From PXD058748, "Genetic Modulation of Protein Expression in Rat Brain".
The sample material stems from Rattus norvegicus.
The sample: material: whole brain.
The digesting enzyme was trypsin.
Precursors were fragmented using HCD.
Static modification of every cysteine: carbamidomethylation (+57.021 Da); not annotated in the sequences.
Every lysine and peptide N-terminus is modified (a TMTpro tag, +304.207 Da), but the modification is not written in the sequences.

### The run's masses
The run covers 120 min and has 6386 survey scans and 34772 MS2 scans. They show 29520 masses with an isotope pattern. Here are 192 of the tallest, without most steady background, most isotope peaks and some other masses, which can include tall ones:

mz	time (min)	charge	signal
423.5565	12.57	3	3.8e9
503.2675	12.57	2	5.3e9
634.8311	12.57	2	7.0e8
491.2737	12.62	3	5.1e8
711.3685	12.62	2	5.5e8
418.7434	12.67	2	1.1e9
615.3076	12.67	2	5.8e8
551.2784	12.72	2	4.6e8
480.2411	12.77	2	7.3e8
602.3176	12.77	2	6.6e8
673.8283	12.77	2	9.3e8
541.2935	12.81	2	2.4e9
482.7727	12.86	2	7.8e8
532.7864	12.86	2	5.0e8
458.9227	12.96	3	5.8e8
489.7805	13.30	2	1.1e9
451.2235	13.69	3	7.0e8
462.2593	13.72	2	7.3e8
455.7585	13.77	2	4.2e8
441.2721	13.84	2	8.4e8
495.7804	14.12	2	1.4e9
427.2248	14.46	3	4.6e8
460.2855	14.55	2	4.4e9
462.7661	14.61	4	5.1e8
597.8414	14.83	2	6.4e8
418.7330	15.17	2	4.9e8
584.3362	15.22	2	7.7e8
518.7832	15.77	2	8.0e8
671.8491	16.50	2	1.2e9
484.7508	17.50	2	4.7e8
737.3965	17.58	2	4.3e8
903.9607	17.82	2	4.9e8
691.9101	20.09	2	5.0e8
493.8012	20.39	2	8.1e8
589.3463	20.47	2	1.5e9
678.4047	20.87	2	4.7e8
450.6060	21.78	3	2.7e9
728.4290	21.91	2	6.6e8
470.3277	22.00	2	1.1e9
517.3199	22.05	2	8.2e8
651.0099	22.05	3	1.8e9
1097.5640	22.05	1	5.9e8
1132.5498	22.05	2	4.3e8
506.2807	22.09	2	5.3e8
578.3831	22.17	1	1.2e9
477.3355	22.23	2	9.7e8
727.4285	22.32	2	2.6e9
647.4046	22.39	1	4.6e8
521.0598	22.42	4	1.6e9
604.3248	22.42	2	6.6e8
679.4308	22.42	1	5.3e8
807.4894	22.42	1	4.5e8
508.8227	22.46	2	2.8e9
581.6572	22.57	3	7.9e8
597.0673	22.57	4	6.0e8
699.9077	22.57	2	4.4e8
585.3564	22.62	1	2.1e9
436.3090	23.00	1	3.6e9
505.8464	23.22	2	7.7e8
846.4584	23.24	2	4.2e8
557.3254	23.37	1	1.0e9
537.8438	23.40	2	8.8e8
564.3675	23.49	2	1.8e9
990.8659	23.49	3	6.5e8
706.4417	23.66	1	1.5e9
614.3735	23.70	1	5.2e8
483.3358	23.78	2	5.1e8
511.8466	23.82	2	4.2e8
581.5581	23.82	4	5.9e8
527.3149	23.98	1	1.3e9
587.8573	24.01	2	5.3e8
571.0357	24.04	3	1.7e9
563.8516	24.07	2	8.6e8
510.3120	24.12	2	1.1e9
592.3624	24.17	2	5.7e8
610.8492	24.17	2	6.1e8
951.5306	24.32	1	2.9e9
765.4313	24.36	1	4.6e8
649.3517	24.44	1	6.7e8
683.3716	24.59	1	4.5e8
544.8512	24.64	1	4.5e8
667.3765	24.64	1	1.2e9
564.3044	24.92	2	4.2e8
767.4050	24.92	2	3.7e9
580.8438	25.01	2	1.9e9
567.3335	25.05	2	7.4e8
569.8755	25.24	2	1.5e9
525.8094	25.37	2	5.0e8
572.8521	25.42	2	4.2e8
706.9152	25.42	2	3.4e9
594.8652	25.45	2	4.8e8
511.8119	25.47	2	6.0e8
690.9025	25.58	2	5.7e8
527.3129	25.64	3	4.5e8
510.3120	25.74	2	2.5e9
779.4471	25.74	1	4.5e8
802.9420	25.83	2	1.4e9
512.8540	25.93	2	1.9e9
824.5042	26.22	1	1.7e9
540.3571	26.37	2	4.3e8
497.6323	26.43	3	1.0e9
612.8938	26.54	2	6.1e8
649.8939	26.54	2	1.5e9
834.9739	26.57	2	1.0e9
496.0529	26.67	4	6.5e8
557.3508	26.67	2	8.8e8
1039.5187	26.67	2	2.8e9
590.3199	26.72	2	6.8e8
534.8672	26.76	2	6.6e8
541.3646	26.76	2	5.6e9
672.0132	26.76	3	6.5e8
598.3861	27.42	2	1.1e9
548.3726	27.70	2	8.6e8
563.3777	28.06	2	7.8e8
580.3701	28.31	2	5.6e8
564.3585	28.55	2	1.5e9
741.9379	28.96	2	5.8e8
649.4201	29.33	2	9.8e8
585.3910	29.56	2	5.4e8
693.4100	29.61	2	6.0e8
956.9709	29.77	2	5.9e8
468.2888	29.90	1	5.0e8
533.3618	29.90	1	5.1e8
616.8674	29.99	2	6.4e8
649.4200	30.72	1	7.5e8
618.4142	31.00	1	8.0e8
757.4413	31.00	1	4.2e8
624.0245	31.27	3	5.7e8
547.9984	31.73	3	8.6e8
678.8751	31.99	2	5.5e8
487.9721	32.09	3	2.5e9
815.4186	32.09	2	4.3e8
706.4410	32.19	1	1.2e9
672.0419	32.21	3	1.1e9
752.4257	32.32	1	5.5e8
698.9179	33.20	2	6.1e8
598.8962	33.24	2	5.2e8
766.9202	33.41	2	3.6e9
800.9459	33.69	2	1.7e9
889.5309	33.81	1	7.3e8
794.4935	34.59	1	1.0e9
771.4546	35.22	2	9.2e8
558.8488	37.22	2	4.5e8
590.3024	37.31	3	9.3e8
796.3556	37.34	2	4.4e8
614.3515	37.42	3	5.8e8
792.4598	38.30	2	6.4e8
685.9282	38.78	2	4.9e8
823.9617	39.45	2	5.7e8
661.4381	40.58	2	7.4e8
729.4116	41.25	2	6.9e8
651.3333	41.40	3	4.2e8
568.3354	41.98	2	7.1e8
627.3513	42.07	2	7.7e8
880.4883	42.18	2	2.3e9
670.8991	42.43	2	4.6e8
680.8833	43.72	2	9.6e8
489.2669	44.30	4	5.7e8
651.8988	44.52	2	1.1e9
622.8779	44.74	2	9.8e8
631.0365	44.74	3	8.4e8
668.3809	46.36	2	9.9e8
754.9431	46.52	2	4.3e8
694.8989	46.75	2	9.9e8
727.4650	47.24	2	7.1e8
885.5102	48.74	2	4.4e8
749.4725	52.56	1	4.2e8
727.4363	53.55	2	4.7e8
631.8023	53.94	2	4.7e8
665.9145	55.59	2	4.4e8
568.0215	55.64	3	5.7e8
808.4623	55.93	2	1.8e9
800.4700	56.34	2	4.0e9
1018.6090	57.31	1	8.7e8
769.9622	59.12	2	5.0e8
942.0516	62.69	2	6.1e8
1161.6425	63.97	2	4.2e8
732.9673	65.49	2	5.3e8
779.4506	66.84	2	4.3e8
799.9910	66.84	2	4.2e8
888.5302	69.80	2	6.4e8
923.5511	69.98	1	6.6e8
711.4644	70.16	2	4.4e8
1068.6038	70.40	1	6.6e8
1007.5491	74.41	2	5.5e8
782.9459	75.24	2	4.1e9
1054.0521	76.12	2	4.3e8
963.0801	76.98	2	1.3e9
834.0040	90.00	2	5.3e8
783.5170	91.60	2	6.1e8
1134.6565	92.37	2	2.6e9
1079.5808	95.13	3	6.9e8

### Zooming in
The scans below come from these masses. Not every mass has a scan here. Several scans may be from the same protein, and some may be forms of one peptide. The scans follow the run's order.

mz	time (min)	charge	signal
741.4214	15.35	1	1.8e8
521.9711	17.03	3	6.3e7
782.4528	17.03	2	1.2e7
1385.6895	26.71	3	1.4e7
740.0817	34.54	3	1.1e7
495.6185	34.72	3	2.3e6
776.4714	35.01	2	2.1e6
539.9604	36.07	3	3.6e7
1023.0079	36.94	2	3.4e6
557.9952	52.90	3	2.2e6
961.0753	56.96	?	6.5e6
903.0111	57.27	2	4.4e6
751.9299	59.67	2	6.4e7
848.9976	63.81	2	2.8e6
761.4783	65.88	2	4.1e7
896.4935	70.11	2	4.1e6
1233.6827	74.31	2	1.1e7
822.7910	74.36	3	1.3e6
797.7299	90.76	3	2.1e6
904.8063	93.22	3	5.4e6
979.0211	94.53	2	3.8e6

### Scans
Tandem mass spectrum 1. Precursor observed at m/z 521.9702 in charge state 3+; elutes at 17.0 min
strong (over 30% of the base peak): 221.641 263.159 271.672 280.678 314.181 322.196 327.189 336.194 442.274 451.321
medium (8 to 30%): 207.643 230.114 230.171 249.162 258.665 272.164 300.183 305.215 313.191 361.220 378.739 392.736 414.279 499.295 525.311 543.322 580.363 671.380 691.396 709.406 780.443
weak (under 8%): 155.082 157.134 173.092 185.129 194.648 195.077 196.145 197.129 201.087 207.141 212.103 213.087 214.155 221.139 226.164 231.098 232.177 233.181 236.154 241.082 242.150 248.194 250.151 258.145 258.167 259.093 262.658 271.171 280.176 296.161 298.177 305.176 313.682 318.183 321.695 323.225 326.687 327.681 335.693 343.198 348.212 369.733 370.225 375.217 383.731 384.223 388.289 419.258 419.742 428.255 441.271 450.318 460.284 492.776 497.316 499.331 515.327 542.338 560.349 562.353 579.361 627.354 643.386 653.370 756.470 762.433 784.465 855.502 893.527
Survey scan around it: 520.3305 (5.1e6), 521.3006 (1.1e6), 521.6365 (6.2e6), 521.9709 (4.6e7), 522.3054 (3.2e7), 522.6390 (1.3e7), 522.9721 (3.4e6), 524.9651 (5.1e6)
Fragment ions: [(451.321, "y1"), (226.164, "y1²⁺"), (580.363, "y2"), (709.406, "y3"), (780.443, "y4"), (893.527, "y5"), (442.274, "b1"), (221.641, "b1²⁺"), (543.322, "b2"), (272.164, "b2²⁺"), (671.380, "b3"), (336.194, "b3²⁺"), (784.465, "b4"), (392.736, "b4²⁺"), (855.502, "b5"), (428.255, "b5²⁺"), (492.776, "b6²⁺"), (562.353, "y2-H2O"), (691.396, "y3-H2O"), (762.433, "y4-H2O"), (525.311, "b2-H2O"), (263.159, "b2-H2O²⁺"), (653.370, "b3-H2O"), (327.189, "b3-H2O²⁺"), (327.681, "b3-NH3²⁺"), (383.731, "b4-H2O²⁺"), (384.223, "b4-NH3²⁺"), (419.742, "b5-NH3²⁺"), (414.279, "a1"), (515.327, "a2"), (643.386, "a3"), (756.470, "a4"), (157.134, "int. LA-CO"), (173.092, "int. AE-CO"), (185.129, "int. LA"), (201.087, "int. AE"), (212.103, "int. TQ-H2O"), (214.155, "int. QL-CO"), (230.114, "int. TQ"), (231.098, "int. EE-CO"), (241.082, "int. EE-H2O"), (242.150, "int. QL"), (259.093, "int. EE"), (343.198, "int. TQL"), (305.215, "cleaved tag")]
Leading candidate: HTQLAEEK [99%]

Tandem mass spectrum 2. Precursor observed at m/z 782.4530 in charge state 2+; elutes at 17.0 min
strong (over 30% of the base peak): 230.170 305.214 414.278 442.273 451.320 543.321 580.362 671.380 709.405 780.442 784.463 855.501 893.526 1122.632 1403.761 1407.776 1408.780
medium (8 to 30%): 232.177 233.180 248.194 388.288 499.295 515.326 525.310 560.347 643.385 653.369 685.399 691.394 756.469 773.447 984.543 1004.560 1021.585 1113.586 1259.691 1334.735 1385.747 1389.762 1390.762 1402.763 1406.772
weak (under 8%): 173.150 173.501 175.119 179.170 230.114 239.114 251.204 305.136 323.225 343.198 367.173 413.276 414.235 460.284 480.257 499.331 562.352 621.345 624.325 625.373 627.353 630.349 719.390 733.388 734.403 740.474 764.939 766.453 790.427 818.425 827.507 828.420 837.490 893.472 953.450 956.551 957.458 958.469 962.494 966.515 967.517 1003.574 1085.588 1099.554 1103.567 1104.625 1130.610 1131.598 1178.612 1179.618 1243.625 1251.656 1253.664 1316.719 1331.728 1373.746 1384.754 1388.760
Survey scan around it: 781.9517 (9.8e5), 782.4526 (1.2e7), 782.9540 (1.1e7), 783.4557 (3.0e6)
Same neutral mass as scan 1, in a different charge state and at about the same time. The peaks in common include scan 1's b3, b4, b5, y1, y2, y3, y4 and y5.
Fragment ions: [(451.320, "y1"), (580.362, "y2"), (709.405, "y3"), (780.442, "y4"), (893.526, "y5"), (1021.585, "y6"), (1122.632, "y7"), (442.273, "b1"), (543.321, "b2"), (671.380, "b3"), (784.463, "b4"), (855.501, "b5"), (984.543, "b6"), (1113.586, "b7"), (562.352, "y2-H2O"), (691.394, "y3-H2O"), (1003.574, "y6-H2O"), (1004.560, "y6-NH3"), (1104.625, "y7-H2O"), (525.310, "b2-H2O"), (653.369, "b3-H2O"), (766.453, "b4-H2O"), (837.490, "b5-H2O"), (967.517, "b6-NH3"), (414.278, "a1"), (515.326, "a2"), (643.385, "a3"), (756.469, "a4"), (827.507, "a5"), (956.551, "a6"), (1085.588, "a7"), (773.447, "parent-H2O²⁺"), (230.114, "int. TQ"), (343.198, "int. TQL"), (414.235, "int. TQLA"), (305.214, "cleaved tag")]
Leading candidate: HTQLAEEK [99%]

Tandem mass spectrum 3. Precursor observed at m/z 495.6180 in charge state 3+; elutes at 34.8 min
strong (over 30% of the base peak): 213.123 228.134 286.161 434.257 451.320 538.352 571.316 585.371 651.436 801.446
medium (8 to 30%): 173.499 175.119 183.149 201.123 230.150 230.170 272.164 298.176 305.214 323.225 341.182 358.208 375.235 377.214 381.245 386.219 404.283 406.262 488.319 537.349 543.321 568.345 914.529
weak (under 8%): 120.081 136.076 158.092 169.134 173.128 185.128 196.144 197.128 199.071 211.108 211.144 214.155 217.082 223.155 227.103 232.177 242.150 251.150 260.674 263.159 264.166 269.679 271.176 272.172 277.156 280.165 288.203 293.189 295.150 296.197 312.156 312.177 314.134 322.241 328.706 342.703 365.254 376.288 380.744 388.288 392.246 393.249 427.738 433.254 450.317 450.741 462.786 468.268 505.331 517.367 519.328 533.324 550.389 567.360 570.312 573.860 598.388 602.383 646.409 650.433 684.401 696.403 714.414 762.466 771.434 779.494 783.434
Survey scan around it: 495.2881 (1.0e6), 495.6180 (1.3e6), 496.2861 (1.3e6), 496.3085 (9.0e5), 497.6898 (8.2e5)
Fragment ions: [(175.119, "y1"), (288.203, "y2"), (375.235, "y3"), (488.319, "y4"), (585.371, "y5"), (293.189, "y5²⁺"), (714.414, "y6"), (801.446, "y7"), (914.529, "y8"), (434.257, "b1"), (571.316, "b2"), (286.161, "b2²⁺"), (684.401, "b3"), (342.703, "b3²⁺"), (771.434, "b4"), (386.219, "b4²⁺"), (450.741, "b5²⁺"), (158.092, "y1-NH3"), (271.176, "y2-NH3"), (358.208, "y3-NH3"), (567.360, "y5-H2O"), (568.345, "y5-NH3"), (696.403, "y6-H2O"), (783.434, "y7-H2O"), (277.156, "b2-H2O²⁺"), (377.214, "b4-H2O²⁺"), (406.262, "a1"), (543.321, "a2"), (173.128, "int. LS-CO"), (183.149, "int. PL-CO"), (199.071, "int. SE-H2O"), (201.123, "int. LS"), (211.144, "int. PL"), (217.082, "int. SE"), (223.155, "int. HL-CO"), (227.103, "int. EP"), (251.150, "int. HL"), (280.165, "int. PLS-H2O"), (298.176, "int. PLS"), (314.134, "int. SEP"), (305.214, "cleaved tag")]
Leading candidate: EHLSEPLSLR [99%]

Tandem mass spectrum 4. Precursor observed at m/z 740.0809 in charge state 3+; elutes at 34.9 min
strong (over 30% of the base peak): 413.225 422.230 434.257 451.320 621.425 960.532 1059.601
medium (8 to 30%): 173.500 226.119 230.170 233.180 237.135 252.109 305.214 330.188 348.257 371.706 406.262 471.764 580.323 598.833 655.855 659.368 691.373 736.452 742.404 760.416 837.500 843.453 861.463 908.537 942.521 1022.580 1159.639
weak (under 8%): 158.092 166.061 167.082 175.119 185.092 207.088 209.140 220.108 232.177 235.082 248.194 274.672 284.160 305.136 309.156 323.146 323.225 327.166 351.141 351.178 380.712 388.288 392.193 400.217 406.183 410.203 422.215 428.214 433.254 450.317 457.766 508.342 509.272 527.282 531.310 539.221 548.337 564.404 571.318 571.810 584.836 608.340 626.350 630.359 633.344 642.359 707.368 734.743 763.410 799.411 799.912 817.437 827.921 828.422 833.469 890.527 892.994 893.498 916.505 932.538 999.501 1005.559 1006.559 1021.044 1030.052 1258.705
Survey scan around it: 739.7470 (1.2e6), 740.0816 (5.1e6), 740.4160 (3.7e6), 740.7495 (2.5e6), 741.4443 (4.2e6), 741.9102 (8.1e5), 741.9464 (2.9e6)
Fragment ions: [(451.320, "y1"), (564.404, "y2"), (621.425, "y3"), (736.452, "y4"), (837.500, "y5"), (908.537, "y6"), (1022.580, "y7"), (1159.639, "y8"), (580.323, "y8²⁺"), (1258.705, "y9"), (892.994, "y14²⁺"), (434.257, "b1"), (531.310, "b2"), (659.368, "b3"), (760.416, "b4"), (861.463, "b5"), (960.532, "b6"), (1059.601, "b7"), (598.833, "b8²⁺"), (655.855, "b9²⁺"), (691.373, "b10²⁺"), (799.411, "b12²⁺"), (827.921, "b13²⁺"), (890.527, "y6-H2O"), (1005.559, "y7-NH3"), (571.318, "y8-H2O²⁺"), (571.810, "y8-NH3²⁺"), (742.404, "b4-H2O"), (843.453, "b5-H2O"), (942.521, "b6-H2O"), (406.262, "a1"), (833.469, "a5"), (932.538, "a6"), (209.140, "int. VH-CO"), (226.119, "int. PQ"), (237.135, "int. VH"), (252.109, "int. HN"), (309.156, "int. PQT-H2O"), (323.146, "int. HNA"), (327.166, "int. PQT"), (351.178, "int. VHN"), (422.215, "int. VHNA"), (428.214, "int. PQTT"), (527.282, "int. PQTTV"), (626.350, "int. PQTTVV"), (305.214, "cleaved tag"), (799.912, "b12²⁺ M+1"), (828.422, "b13²⁺ M+1"), (893.498, "y14²⁺ M+1"), (1006.559, "y7-NH3 M+1")]
Leading candidate: EPQTTVVHNATDGIK [99%]

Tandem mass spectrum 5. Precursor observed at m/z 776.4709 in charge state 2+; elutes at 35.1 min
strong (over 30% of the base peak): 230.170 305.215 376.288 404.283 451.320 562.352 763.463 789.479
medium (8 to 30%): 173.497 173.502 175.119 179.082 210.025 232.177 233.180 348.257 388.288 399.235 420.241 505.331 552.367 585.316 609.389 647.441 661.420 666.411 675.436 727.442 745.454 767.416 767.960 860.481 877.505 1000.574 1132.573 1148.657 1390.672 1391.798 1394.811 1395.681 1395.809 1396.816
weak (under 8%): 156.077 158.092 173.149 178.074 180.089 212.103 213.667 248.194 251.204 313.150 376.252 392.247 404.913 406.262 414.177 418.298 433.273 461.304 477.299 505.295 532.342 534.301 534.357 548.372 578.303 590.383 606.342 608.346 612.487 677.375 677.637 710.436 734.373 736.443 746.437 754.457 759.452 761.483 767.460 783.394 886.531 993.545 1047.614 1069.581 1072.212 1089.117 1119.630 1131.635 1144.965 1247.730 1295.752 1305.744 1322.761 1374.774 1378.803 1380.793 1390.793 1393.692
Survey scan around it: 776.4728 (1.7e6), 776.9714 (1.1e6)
Fragment ions: [(451.320, "y1"), (552.367, "y2"), (666.411, "y3"), (763.463, "y4"), (877.505, "y5"), (1047.614, "y7"), (1148.657, "y8"), (404.283, "b1"), (505.331, "b2"), (562.352, "b3"), (675.436, "b4"), (789.479, "b5"), (886.531, "b6"), (1000.574, "b7"), (745.454, "y4-H2O"), (746.437, "y4-NH3"), (860.481, "y5-NH3"), (1131.635, "y8-NH3"), (376.288, "a1"), (534.357, "a3"), (647.441, "a4"), (761.483, "a5"), (767.460, "parent-H2O²⁺"), (767.960, "parent-NH3²⁺"), (212.103, "int. NP"), (313.150, "int. PNT"), (305.215, "cleaved tag")]
Leading candidate: VTGLNPNTK [99%]

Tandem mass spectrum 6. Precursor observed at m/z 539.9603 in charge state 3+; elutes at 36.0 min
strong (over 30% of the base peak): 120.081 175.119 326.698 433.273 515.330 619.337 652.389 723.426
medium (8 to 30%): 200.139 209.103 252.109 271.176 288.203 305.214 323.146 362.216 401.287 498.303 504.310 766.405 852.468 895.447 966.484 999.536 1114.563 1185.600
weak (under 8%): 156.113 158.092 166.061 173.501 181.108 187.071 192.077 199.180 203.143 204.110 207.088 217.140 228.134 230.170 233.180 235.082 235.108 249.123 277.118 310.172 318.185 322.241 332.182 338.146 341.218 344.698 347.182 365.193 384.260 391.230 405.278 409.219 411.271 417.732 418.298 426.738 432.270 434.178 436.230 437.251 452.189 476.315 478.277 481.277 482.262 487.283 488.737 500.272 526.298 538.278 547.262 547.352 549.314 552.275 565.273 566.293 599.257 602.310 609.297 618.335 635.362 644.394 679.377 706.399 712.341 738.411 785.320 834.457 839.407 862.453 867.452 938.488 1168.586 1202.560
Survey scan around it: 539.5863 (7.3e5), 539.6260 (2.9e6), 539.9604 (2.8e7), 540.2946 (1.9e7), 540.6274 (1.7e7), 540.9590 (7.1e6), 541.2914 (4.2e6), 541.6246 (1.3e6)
Fragment ions: [(175.119, "y1"), (288.203, "y2"), (401.287, "y3"), (515.330, "y4"), (652.389, "y5"), (326.698, "y5²⁺"), (723.426, "y6"), (362.216, "y6²⁺"), (852.468, "y7"), (426.738, "y7²⁺"), (999.536, "y8"), (500.272, "y8²⁺"), (1114.563, "y9"), (1185.600, "y10"), (433.273, "b1"), (504.310, "b2"), (619.337, "b3"), (766.405, "b4"), (895.447, "b5"), (966.484, "b6"), (552.275, "b7²⁺"), (609.297, "b8²⁺"), (158.092, "y1-NH3"), (271.176, "y2-NH3"), (384.260, "y3-NH3"), (498.303, "y4-NH3"), (635.362, "y5-NH3"), (318.185, "y5-NH3²⁺"), (706.399, "y6-NH3"), (834.457, "y7-H2O"), (417.732, "y7-H2O²⁺"), (487.283, "b2-NH3"), (602.310, "b3-NH3"), (405.278, "a1"), (476.315, "a2"), (738.411, "a4"), (867.452, "a5"), (938.488, "a6"), (181.108, "int. AH-CO"), (187.071, "int. AD"), (200.139, "int. NI-CO"), (209.103, "int. AH"), (228.134, "int. NI"), (249.123, "int. FE-CO"), (252.109, "int. HN"), (277.118, "int. FE"), (323.146, "int. AHN"), (338.146, "int. EAH"), (341.218, "int. NIL"), (365.193, "int. HNI"), (436.230, "int. AHNI"), (452.189, "int. EAHN"), (478.277, "int. HNIL"), (120.081, "imm F"), (305.214, "cleaved tag")]
Leading candidate: QADFEAHNILR [99%]
Likely interfering peptide: LPEHCIEYVR [z=3] - y3 437.251, y4 566.293, b3 644.394, y5 679.377, y6 839.407, y9 1202.560

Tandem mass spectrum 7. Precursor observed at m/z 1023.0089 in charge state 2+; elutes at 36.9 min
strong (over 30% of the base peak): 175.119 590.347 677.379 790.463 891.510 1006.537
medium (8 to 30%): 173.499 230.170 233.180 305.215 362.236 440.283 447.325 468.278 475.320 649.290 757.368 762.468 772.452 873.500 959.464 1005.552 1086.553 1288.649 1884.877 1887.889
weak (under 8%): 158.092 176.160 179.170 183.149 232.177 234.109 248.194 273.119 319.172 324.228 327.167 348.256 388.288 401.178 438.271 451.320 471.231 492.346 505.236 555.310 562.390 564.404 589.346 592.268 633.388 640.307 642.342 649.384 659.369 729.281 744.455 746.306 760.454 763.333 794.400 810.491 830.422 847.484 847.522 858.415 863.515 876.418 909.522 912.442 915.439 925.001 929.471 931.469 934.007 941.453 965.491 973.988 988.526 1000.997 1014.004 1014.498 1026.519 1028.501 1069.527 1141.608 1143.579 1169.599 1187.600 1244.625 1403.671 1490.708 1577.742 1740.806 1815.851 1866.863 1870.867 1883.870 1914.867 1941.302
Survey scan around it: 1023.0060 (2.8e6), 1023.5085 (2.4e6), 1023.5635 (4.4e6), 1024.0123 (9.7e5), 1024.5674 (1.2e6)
Fragment ions: [(175.119, "y1"), (505.236, "y4"), (592.268, "y5"), (649.290, "y6"), (763.333, "y7"), (876.418, "y8"), (1086.553, "y10"), (1187.600, "y11"), (1288.649, "y12"), (1403.671, "y13"), (1490.708, "y14"), (1577.742, "y15"), (468.278, "b1"), (555.310, "b2"), (642.342, "b3"), (757.368, "b4"), (858.415, "b5"), (959.464, "b6"), (1169.599, "b8"), (158.092, "y1-NH3"), (273.119, "y2-NH3"), (401.178, "y3-NH3"), (746.306, "y7-NH3"), (1069.527, "y10-NH3"), (941.453, "b6-H2O"), (440.283, "a1"), (830.422, "a5"), (931.469, "a6"), (1141.608, "a8"), (1014.004, "parent-H2O²⁺"), (1014.498, "parent-NH3²⁺"), (324.228, "int. PLL"), (438.271, "int. PLLN"), (305.215, "cleaved tag")]
Leading candidate: YSSDTTPLLNGSSQDR [99%]

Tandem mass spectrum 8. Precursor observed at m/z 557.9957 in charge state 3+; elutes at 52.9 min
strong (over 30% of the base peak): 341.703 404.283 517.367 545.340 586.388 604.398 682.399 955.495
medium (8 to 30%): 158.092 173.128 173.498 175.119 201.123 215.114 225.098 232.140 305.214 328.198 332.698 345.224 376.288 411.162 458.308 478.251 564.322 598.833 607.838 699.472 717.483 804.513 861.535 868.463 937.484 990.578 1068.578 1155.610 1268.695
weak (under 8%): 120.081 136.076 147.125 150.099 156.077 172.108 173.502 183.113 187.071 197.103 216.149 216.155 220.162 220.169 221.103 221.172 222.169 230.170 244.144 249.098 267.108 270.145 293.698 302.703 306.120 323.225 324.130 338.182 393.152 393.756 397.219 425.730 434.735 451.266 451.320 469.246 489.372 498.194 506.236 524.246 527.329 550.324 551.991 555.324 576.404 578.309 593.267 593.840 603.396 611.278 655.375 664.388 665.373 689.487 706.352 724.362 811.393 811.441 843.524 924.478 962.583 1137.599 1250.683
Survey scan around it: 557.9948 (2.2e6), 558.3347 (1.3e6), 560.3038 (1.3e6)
Fragment ions: [(175.119, "y1"), (232.140, "y2"), (345.224, "y3"), (458.308, "y4"), (545.340, "y5"), (682.399, "y6"), (341.703, "y6²⁺"), (811.441, "y7"), (868.463, "y8"), (434.735, "y8²⁺"), (955.495, "y9"), (478.251, "y9²⁺"), (1068.578, "y10"), (1155.610, "y11"), (578.309, "y11²⁺"), (1268.695, "y12"), (404.283, "b1"), (517.367, "b2"), (604.398, "b3"), (717.483, "b4"), (804.513, "b5"), (861.535, "b6"), (990.578, "b7"), (564.322, "b8²⁺"), (607.838, "b9²⁺"), (158.092, "y1-NH3"), (215.114, "y2-NH3"), (328.198, "y3-NH3"), (527.329, "y5-H2O"), (665.373, "y6-NH3"), (332.698, "y6-H2O²⁺"), (397.219, "y7-H2O²⁺"), (425.730, "y8-H2O²⁺"), (937.484, "y9-H2O"), (469.246, "y9-H2O²⁺"), (1137.599, "y11-H2O"), (1250.683, "y12-H2O"), (586.388, "b3-H2O"), (699.472, "b4-H2O"), (843.524, "b6-H2O"), (598.833, "b9-H2O²⁺"), (655.375, "b10-H2O²⁺"), (376.288, "a1"), (489.372, "a2"), (576.404, "a3"), (689.487, "a4"), (962.583, "a7"), (551.991, "parent-H2O³⁺"), (173.128, "int. IS-CO"), (183.113, "int. IS-H2O"), (187.071, "int. GE"), (197.103, "int. HS-CO"), (201.123, "int. IS"), (225.098, "int. HS"), (249.098, "int. EH-H2O"), (267.108, "int. EH"), (306.120, "int. GEH-H2O"), (324.130, "int. GEH"), (338.182, "int. HSI"), (411.162, "int. SGEH"), (451.266, "int. HSII"), (305.214, "cleaved tag")]
Leading candidate: VISLSGEHSIIGR [99%]

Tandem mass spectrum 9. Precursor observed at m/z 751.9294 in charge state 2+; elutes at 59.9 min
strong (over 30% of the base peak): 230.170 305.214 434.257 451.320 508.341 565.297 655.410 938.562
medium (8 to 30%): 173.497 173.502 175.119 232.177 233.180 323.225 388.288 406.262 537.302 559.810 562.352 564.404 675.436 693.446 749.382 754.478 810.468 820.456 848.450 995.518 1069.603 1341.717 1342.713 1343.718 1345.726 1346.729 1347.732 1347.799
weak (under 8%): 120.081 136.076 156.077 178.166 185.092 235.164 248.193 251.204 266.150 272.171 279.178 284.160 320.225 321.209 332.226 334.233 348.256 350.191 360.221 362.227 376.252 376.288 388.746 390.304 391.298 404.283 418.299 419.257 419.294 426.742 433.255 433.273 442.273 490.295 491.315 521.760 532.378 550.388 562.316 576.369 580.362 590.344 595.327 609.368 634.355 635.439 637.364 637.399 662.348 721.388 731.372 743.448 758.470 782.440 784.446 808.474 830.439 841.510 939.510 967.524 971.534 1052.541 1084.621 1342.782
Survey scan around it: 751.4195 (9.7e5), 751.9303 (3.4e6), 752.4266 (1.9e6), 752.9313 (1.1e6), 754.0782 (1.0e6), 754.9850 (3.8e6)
Fragment ions: [(451.320, "y1"), (508.341, "y2"), (655.410, "y3"), (754.478, "y4"), (841.510, "y5"), (938.562, "y6"), (1069.603, "y7"), (434.257, "b1"), (565.297, "b2"), (662.348, "b3"), (749.382, "b4"), (848.450, "b5"), (995.518, "b6"), (1052.541, "b7"), (491.315, "y2-NH3"), (637.399, "y3-H2O"), (731.372, "b4-H2O"), (830.439, "b5-H2O"), (406.262, "a1"), (537.302, "a2"), (634.355, "a3"), (721.388, "a4"), (820.456, "a5"), (967.524, "a6"), (185.092, "int. PS"), (266.150, "int. PSV-H2O"), (284.160, "int. PSV"), (120.081, "imm F"), (305.214, "cleaved tag")]
Leading candidate: EMPSVFGK [99%]

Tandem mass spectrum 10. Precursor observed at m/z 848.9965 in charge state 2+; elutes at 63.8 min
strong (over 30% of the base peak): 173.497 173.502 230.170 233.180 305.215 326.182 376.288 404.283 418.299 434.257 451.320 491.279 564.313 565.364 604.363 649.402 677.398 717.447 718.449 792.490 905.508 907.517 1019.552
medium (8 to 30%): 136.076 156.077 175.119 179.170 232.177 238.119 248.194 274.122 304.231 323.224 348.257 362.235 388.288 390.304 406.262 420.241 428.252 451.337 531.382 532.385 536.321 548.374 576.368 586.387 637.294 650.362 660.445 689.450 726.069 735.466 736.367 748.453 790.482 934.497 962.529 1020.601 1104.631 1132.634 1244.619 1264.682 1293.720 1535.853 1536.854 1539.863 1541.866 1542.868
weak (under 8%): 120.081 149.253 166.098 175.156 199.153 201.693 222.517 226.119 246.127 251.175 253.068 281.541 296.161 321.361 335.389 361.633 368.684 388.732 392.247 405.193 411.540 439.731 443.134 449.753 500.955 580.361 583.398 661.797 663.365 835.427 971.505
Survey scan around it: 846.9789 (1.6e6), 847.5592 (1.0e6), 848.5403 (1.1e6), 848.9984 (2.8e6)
Fragment ions: [(451.320, "y1"), (565.364, "y2"), (735.466, "y4"), (792.490, "y5"), (907.517, "y6"), (1020.601, "y7"), (1293.720, "y9"), (404.283, "b1"), (564.313, "b2"), (677.398, "b3"), (790.482, "b4"), (905.508, "b5"), (962.529, "b6"), (1019.552, "b7"), (1132.634, "b8"), (376.288, "a1"), (536.321, "a2"), (649.402, "a3"), (305.215, "cleaved tag")]
Leading candidate: VCILDGGINK [99%]

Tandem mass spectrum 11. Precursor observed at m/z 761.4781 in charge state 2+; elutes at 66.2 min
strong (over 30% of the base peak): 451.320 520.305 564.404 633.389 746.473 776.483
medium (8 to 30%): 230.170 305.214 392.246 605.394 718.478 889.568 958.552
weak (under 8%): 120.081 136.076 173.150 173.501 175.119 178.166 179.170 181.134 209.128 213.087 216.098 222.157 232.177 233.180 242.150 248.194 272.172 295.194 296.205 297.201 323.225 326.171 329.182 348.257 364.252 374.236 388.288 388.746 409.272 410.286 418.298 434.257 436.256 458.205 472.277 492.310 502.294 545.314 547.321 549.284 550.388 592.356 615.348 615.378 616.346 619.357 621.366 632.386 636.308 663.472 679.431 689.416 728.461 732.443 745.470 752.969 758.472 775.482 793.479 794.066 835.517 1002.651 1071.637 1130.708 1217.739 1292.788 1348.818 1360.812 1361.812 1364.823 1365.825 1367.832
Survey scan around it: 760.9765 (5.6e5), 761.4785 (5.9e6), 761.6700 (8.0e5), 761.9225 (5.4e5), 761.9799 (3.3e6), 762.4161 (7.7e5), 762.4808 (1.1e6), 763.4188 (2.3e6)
Fragment ions: [(451.320, "y1"), (564.404, "y2"), (679.431, "y3"), (776.483, "y4"), (388.746, "y4²⁺"), (889.568, "y5"), (1002.651, "y6"), (1130.708, "y7"), (392.246, "b1"), (520.305, "b2"), (633.389, "b3"), (746.473, "b4"), (958.552, "b6"), (1071.637, "b7"), (758.472, "y4-H2O"), (502.294, "b2-H2O"), (615.378, "b3-H2O"), (728.461, "b4-H2O"), (364.252, "a1"), (492.310, "a2"), (605.394, "a3"), (718.478, "a4"), (752.969, "parent-NH3²⁺"), (213.087, "int. PD"), (242.150, "int. QL"), (326.171, "int. IPD"), (305.214, "cleaved tag")]
Leading candidate: SQLIPDLK [99%]

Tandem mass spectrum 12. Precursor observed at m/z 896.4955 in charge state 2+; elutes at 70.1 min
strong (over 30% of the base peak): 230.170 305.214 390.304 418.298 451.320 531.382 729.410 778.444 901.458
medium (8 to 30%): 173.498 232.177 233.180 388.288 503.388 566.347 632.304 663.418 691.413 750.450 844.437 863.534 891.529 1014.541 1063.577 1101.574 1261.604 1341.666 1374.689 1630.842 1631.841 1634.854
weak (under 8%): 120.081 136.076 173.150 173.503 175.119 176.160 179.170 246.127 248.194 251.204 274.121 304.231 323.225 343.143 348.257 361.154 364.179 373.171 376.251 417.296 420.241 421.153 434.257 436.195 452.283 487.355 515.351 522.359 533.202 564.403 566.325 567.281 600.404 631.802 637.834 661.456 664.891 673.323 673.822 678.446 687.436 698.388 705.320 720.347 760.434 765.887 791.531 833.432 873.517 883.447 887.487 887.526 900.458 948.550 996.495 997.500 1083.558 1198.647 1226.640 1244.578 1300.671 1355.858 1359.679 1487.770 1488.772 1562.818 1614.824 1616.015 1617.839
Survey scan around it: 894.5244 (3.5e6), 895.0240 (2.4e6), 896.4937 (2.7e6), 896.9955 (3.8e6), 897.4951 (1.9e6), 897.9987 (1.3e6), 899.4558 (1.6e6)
Fragment ions: [(451.320, "y1"), (566.347, "y2"), (729.410, "y3"), (844.437, "y4"), (901.458, "y5"), (1014.541, "y6"), (1101.574, "y7"), (1261.604, "y8"), (1374.689, "y9"), (418.298, "b1"), (531.382, "b2"), (691.413, "b3"), (778.444, "b4"), (891.529, "b5"), (948.550, "b6"), (1063.577, "b7"), (1226.640, "b8"), (1341.666, "b9"), (883.447, "y5-H2O"), (1083.558, "y7-H2O"), (1244.578, "y8-NH3"), (760.434, "b4-H2O"), (873.517, "b5-H2O"), (390.304, "a1"), (503.388, "a2"), (663.418, "a3"), (750.450, "a4"), (863.534, "a5"), (1198.647, "a8"), (887.487, "parent-H2O²⁺"), (246.127, "int. LC-CO"), (274.121, "int. LC"), (343.143, "int. LCS-H2O"), (361.154, "int. LCS"), (373.171, "int. SIGD"), (136.076, "imm Y"), (305.214, "cleaved tag")]
Leading candidate: LLCSIGDYDK [99%]

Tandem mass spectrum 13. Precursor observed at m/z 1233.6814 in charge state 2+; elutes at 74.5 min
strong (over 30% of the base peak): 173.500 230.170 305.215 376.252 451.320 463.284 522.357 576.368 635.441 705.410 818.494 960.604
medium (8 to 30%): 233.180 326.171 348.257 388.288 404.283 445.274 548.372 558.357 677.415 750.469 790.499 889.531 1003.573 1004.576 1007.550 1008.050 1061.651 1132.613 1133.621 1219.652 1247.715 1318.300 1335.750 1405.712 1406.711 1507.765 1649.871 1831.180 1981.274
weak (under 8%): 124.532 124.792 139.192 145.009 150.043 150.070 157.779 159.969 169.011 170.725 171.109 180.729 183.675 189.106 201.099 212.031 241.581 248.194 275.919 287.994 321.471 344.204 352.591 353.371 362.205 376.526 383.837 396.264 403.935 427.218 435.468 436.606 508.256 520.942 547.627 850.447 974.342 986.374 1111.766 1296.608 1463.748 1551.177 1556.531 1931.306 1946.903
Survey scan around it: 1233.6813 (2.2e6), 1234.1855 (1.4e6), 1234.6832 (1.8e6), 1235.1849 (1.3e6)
Fragment ions: [(451.320, "y1"), (522.357, "y2"), (635.441, "y3"), (750.469, "y4"), (960.604, "y6"), (1061.651, "y7"), (1247.715, "y9"), (376.252, "b1"), (463.284, "b2"), (576.368, "b3"), (705.410, "b4"), (818.494, "b5"), (889.531, "b6"), (1003.573, "b7"), (1132.613, "b8"), (1219.652, "b9"), (1405.712, "b11"), (445.274, "b2-H2O"), (558.357, "b3-H2O"), (348.257, "a1"), (548.372, "a3"), (677.415, "a4"), (790.499, "a5"), (326.171, "int. PLD"), (427.218, "int. TPLD"), (305.215, "cleaved tag"), (1133.621, "b8 M+1"), (1406.711, "b11 M+1")]
Leading candidate: ASIEIANESGETPLDIAK [99%]

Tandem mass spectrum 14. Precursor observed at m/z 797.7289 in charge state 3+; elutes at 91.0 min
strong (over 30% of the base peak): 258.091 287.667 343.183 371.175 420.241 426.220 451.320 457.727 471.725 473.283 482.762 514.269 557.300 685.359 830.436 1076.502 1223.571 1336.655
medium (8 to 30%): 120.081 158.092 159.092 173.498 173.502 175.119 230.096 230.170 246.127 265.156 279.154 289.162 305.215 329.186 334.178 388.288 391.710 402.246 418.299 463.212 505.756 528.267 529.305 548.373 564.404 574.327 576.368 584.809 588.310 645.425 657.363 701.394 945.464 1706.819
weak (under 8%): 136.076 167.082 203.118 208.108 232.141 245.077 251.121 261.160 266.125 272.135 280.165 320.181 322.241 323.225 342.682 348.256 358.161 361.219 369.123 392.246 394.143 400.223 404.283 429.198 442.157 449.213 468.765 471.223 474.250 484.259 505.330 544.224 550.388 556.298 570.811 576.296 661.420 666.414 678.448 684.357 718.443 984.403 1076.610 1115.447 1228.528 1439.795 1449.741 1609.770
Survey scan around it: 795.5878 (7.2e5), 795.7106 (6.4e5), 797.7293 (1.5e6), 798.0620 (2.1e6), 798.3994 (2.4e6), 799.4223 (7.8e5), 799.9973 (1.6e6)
Fragment ions: [(175.119, "y1"), (232.141, "y2"), (289.162, "y3"), (402.246, "y4"), (473.283, "y5"), (588.310, "y6"), (701.394, "y7"), (830.436, "y8"), (945.464, "y9"), (1076.502, "y10"), (1223.571, "y11"), (1336.655, "y12"), (1449.741, "y13"), (1609.770, "y14"), (1706.819, "y15"), (420.241, "b1"), (557.300, "b2"), (279.154, "b2²⁺"), (685.359, "b3"), (343.183, "b3²⁺"), (391.710, "b4²⁺"), (471.725, "b5²⁺"), (528.267, "b6²⁺"), (584.809, "b7²⁺"), (158.092, "y1-NH3"), (272.135, "y3-NH3"), (334.178, "b3-H2O²⁺"), (463.212, "b5-NH3²⁺"), (576.296, "b7-NH3²⁺"), (392.246, "a1"), (529.305, "a2"), (657.363, "a3"), (230.096, "int. PC-CO"), (245.077, "int. DE"), (258.091, "int. PC"), (261.160, "int. IF"), (266.125, "int. HQ"), (358.161, "int. DEI"), (371.175, "int. PCI"), (394.143, "int. FMD"), (429.198, "int. EIDA"), (484.259, "int. PCII"), (120.081, "imm F"), (305.215, "cleaved tag")]
Leading candidate: DHQPCIIFMDEIDAIGGR [99%]

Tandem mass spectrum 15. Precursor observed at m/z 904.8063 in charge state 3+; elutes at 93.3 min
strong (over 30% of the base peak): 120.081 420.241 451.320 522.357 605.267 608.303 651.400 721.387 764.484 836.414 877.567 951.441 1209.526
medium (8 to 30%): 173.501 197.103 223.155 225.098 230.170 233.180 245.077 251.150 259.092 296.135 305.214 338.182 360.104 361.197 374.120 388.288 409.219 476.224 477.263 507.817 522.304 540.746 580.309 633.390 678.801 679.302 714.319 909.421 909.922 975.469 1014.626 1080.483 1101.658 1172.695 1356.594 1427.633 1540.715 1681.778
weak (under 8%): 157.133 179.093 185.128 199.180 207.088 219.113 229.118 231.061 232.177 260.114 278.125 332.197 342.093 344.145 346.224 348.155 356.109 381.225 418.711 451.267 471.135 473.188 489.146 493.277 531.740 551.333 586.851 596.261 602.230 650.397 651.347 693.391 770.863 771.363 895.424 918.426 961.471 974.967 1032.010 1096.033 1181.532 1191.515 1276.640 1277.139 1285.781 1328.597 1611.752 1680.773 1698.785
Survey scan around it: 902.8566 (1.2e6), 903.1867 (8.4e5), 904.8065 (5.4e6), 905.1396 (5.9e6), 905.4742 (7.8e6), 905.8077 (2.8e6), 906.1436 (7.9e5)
Fragment ions: [(451.320, "y1"), (522.357, "y2"), (651.400, "y3"), (764.484, "y4"), (877.567, "y5"), (1014.626, "y6"), (507.817, "y6²⁺"), (1101.658, "y7"), (551.333, "y7²⁺"), (1172.695, "y8"), (586.851, "y8²⁺"), (1285.781, "y9"), (420.241, "b1"), (477.263, "b2"), (608.303, "b3"), (721.387, "b4"), (836.414, "b5"), (951.441, "b6"), (1080.483, "b7"), (1209.526, "b8"), (1356.594, "b9"), (1427.633, "b10"), (1540.715, "b11"), (1611.752, "b12"), (1698.785, "b13"), (918.426, "b14²⁺"), (974.967, "b15²⁺"), (1096.033, "b17²⁺"), (633.390, "y3-H2O"), (1191.515, "b8-H2O"), (1680.773, "b13-H2O"), (909.421, "b14-H2O²⁺"), (580.309, "a3"), (693.391, "a4"), (1181.532, "a8"), (1328.597, "a9"), (157.133, "int. AL-CO"), (185.128, "int. AL"), (197.103, "int. SH-CO"), (207.088, "int. SH-H2O"), (219.113, "int. FA"), (223.155, "int. HL-CO"), (225.098, "int. SH"), (229.118, "int. LD"), (231.061, "int. DD"), (245.077, "int. DE"), (251.150, "int. HL"), (259.092, "int. EE"), (278.125, "int. ASH-H2O"), (296.135, "int. ASH"), (332.197, "int. FAL"), (338.182, "int. SHL"), (342.093, "int. DDE-H2O"), (344.145, "int. LDD"), (348.155, "int. EFA"), (356.109, "int. DEE-H2O"), (360.104, "int. DDE"), (374.120, "int. DEE"), (409.219, "int. LASH"), (451.267, "int. SHLI"), (473.188, "int. LDDE"), (489.146, "int. DDEE"), (493.277, "int. HLIE"), (120.081, "imm F"), (305.214, "cleaved tag"), (909.922, "b14-H2O²⁺ M+1"), (975.469, "b15²⁺ M+1"), (1681.778, "b13-H2O M+1")]
Leading candidate: DGMLDDEEFALASHLIEAK [99%]

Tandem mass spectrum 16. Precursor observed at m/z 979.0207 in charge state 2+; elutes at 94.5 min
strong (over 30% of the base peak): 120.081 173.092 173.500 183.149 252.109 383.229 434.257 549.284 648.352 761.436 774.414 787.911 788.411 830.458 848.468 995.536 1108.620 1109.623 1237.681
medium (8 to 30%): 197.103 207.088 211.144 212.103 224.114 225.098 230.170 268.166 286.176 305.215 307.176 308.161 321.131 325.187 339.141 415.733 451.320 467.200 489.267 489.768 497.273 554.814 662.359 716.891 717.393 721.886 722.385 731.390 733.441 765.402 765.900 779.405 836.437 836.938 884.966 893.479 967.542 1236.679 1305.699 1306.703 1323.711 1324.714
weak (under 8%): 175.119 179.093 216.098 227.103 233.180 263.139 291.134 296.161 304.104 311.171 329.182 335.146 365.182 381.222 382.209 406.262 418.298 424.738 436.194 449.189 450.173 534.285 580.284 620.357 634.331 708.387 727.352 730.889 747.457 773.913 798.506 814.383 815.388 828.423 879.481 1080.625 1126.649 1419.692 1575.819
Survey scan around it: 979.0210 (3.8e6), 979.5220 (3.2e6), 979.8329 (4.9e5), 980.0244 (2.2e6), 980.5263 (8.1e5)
Fragment ions: [(173.092, "y2"), (286.176, "y3"), (383.229, "y4"), (497.273, "y5"), (634.331, "y6"), (434.257, "b1"), (549.284, "b2"), (648.352, "b3"), (761.436, "b4"), (848.468, "b5"), (995.536, "b6"), (1108.620, "b7"), (1236.679, "b8"), (1323.711, "b9"), (730.889, "b10²⁺"), (787.911, "b11²⁺"), (836.437, "b12²⁺"), (268.166, "y3-H2O"), (830.458, "b5-H2O"), (1305.699, "b9-H2O"), (721.886, "b10-H2O²⁺"), (406.262, "a1"), (620.357, "a3"), (733.441, "a4"), (967.542, "a6"), (1080.625, "a7"), (183.149, "int. PL-CO"), (197.103, "int. SH-CO"), (207.088, "int. SH-H2O"), (211.144, "int. PL"), (212.103, "int. NP"), (216.098, "int. QS"), (224.114, "int. HN-CO"), (225.098, "int. SH"), (252.109, "int. HN"), (311.171, "int. IQS-H2O"), (321.131, "int. SHN-H2O"), (325.187, "int. NPL"), (329.182, "int. IQS"), (339.141, "int. SHN"), (382.209, "int. NPLG"), (436.194, "int. SHNP"), (467.200, "int. QSHN"), (120.081, "imm F"), (305.215, "cleaved tag"), (836.938, "b12²⁺ M+1"), (1109.623, "b7 M+1"), (1237.681, "b8 M+1"), (1306.703, "b9-H2O M+1")]
Leading candidate: EDVLSFIQSHNPLGP [99%]

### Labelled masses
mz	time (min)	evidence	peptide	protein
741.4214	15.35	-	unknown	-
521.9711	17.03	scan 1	HTQLAEEK	a variant or close relative of Myh11
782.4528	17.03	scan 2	HTQLAEEK	a variant or close relative of Myh11
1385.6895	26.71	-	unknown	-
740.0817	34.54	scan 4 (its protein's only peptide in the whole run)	EPQTTVVHNATDGIK	Camk2g (rests on one peptide)
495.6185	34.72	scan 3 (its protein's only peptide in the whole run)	EHLSEPLSLR	Arfgef3 (rests on one peptide)
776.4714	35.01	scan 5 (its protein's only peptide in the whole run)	VTGLNPNTK	Cntn2 (rests on one peptide)
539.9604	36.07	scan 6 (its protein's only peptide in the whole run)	QADFEAHNILR	Gmps (rests on one peptide)
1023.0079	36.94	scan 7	YSSDTTPLLNGSSQDR	Gosr1
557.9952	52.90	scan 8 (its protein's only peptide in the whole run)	VISLSGEHSIIGR	Sod1 (rests on one peptide)
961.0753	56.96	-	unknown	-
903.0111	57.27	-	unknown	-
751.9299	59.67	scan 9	EMPSVFGK	Ehd2 (or a close relative)
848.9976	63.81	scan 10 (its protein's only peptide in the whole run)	VCILDGGINK	Tbck (rests on one peptide)
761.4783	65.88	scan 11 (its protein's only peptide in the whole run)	SQLIPDLK	4a-hydroxytetrahydrobiopterin dehydratase (A6KAP8) (rests on one peptide)
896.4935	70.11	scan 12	LLCSIGDYDK	Skic3
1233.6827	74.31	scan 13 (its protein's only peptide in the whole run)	ASIEIANESGETPLDIAK	Asap2 (rests on one peptide)
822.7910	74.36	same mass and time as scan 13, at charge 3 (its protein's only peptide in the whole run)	ASIEIANESGETPLDIAK	Asap2 (rests on one peptide)
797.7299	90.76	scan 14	DHQPCIIFMDEIDAIGGR	Psmc6
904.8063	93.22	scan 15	DGMLDDEEFALASHLIEAK	Ehd2
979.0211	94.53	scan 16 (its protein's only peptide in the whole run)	EDVLSFIQSHNPLGP	Cmtr1 (rests on one peptide)

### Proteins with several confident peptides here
- Scans 9 and 15: 2 peptides of EH domain-containing protein 2 (Ehd2, Q4V8H8). These scans cover residues 317-324 and 498-516 of its 543 residues. 1 of the peptides could also come from a close relative.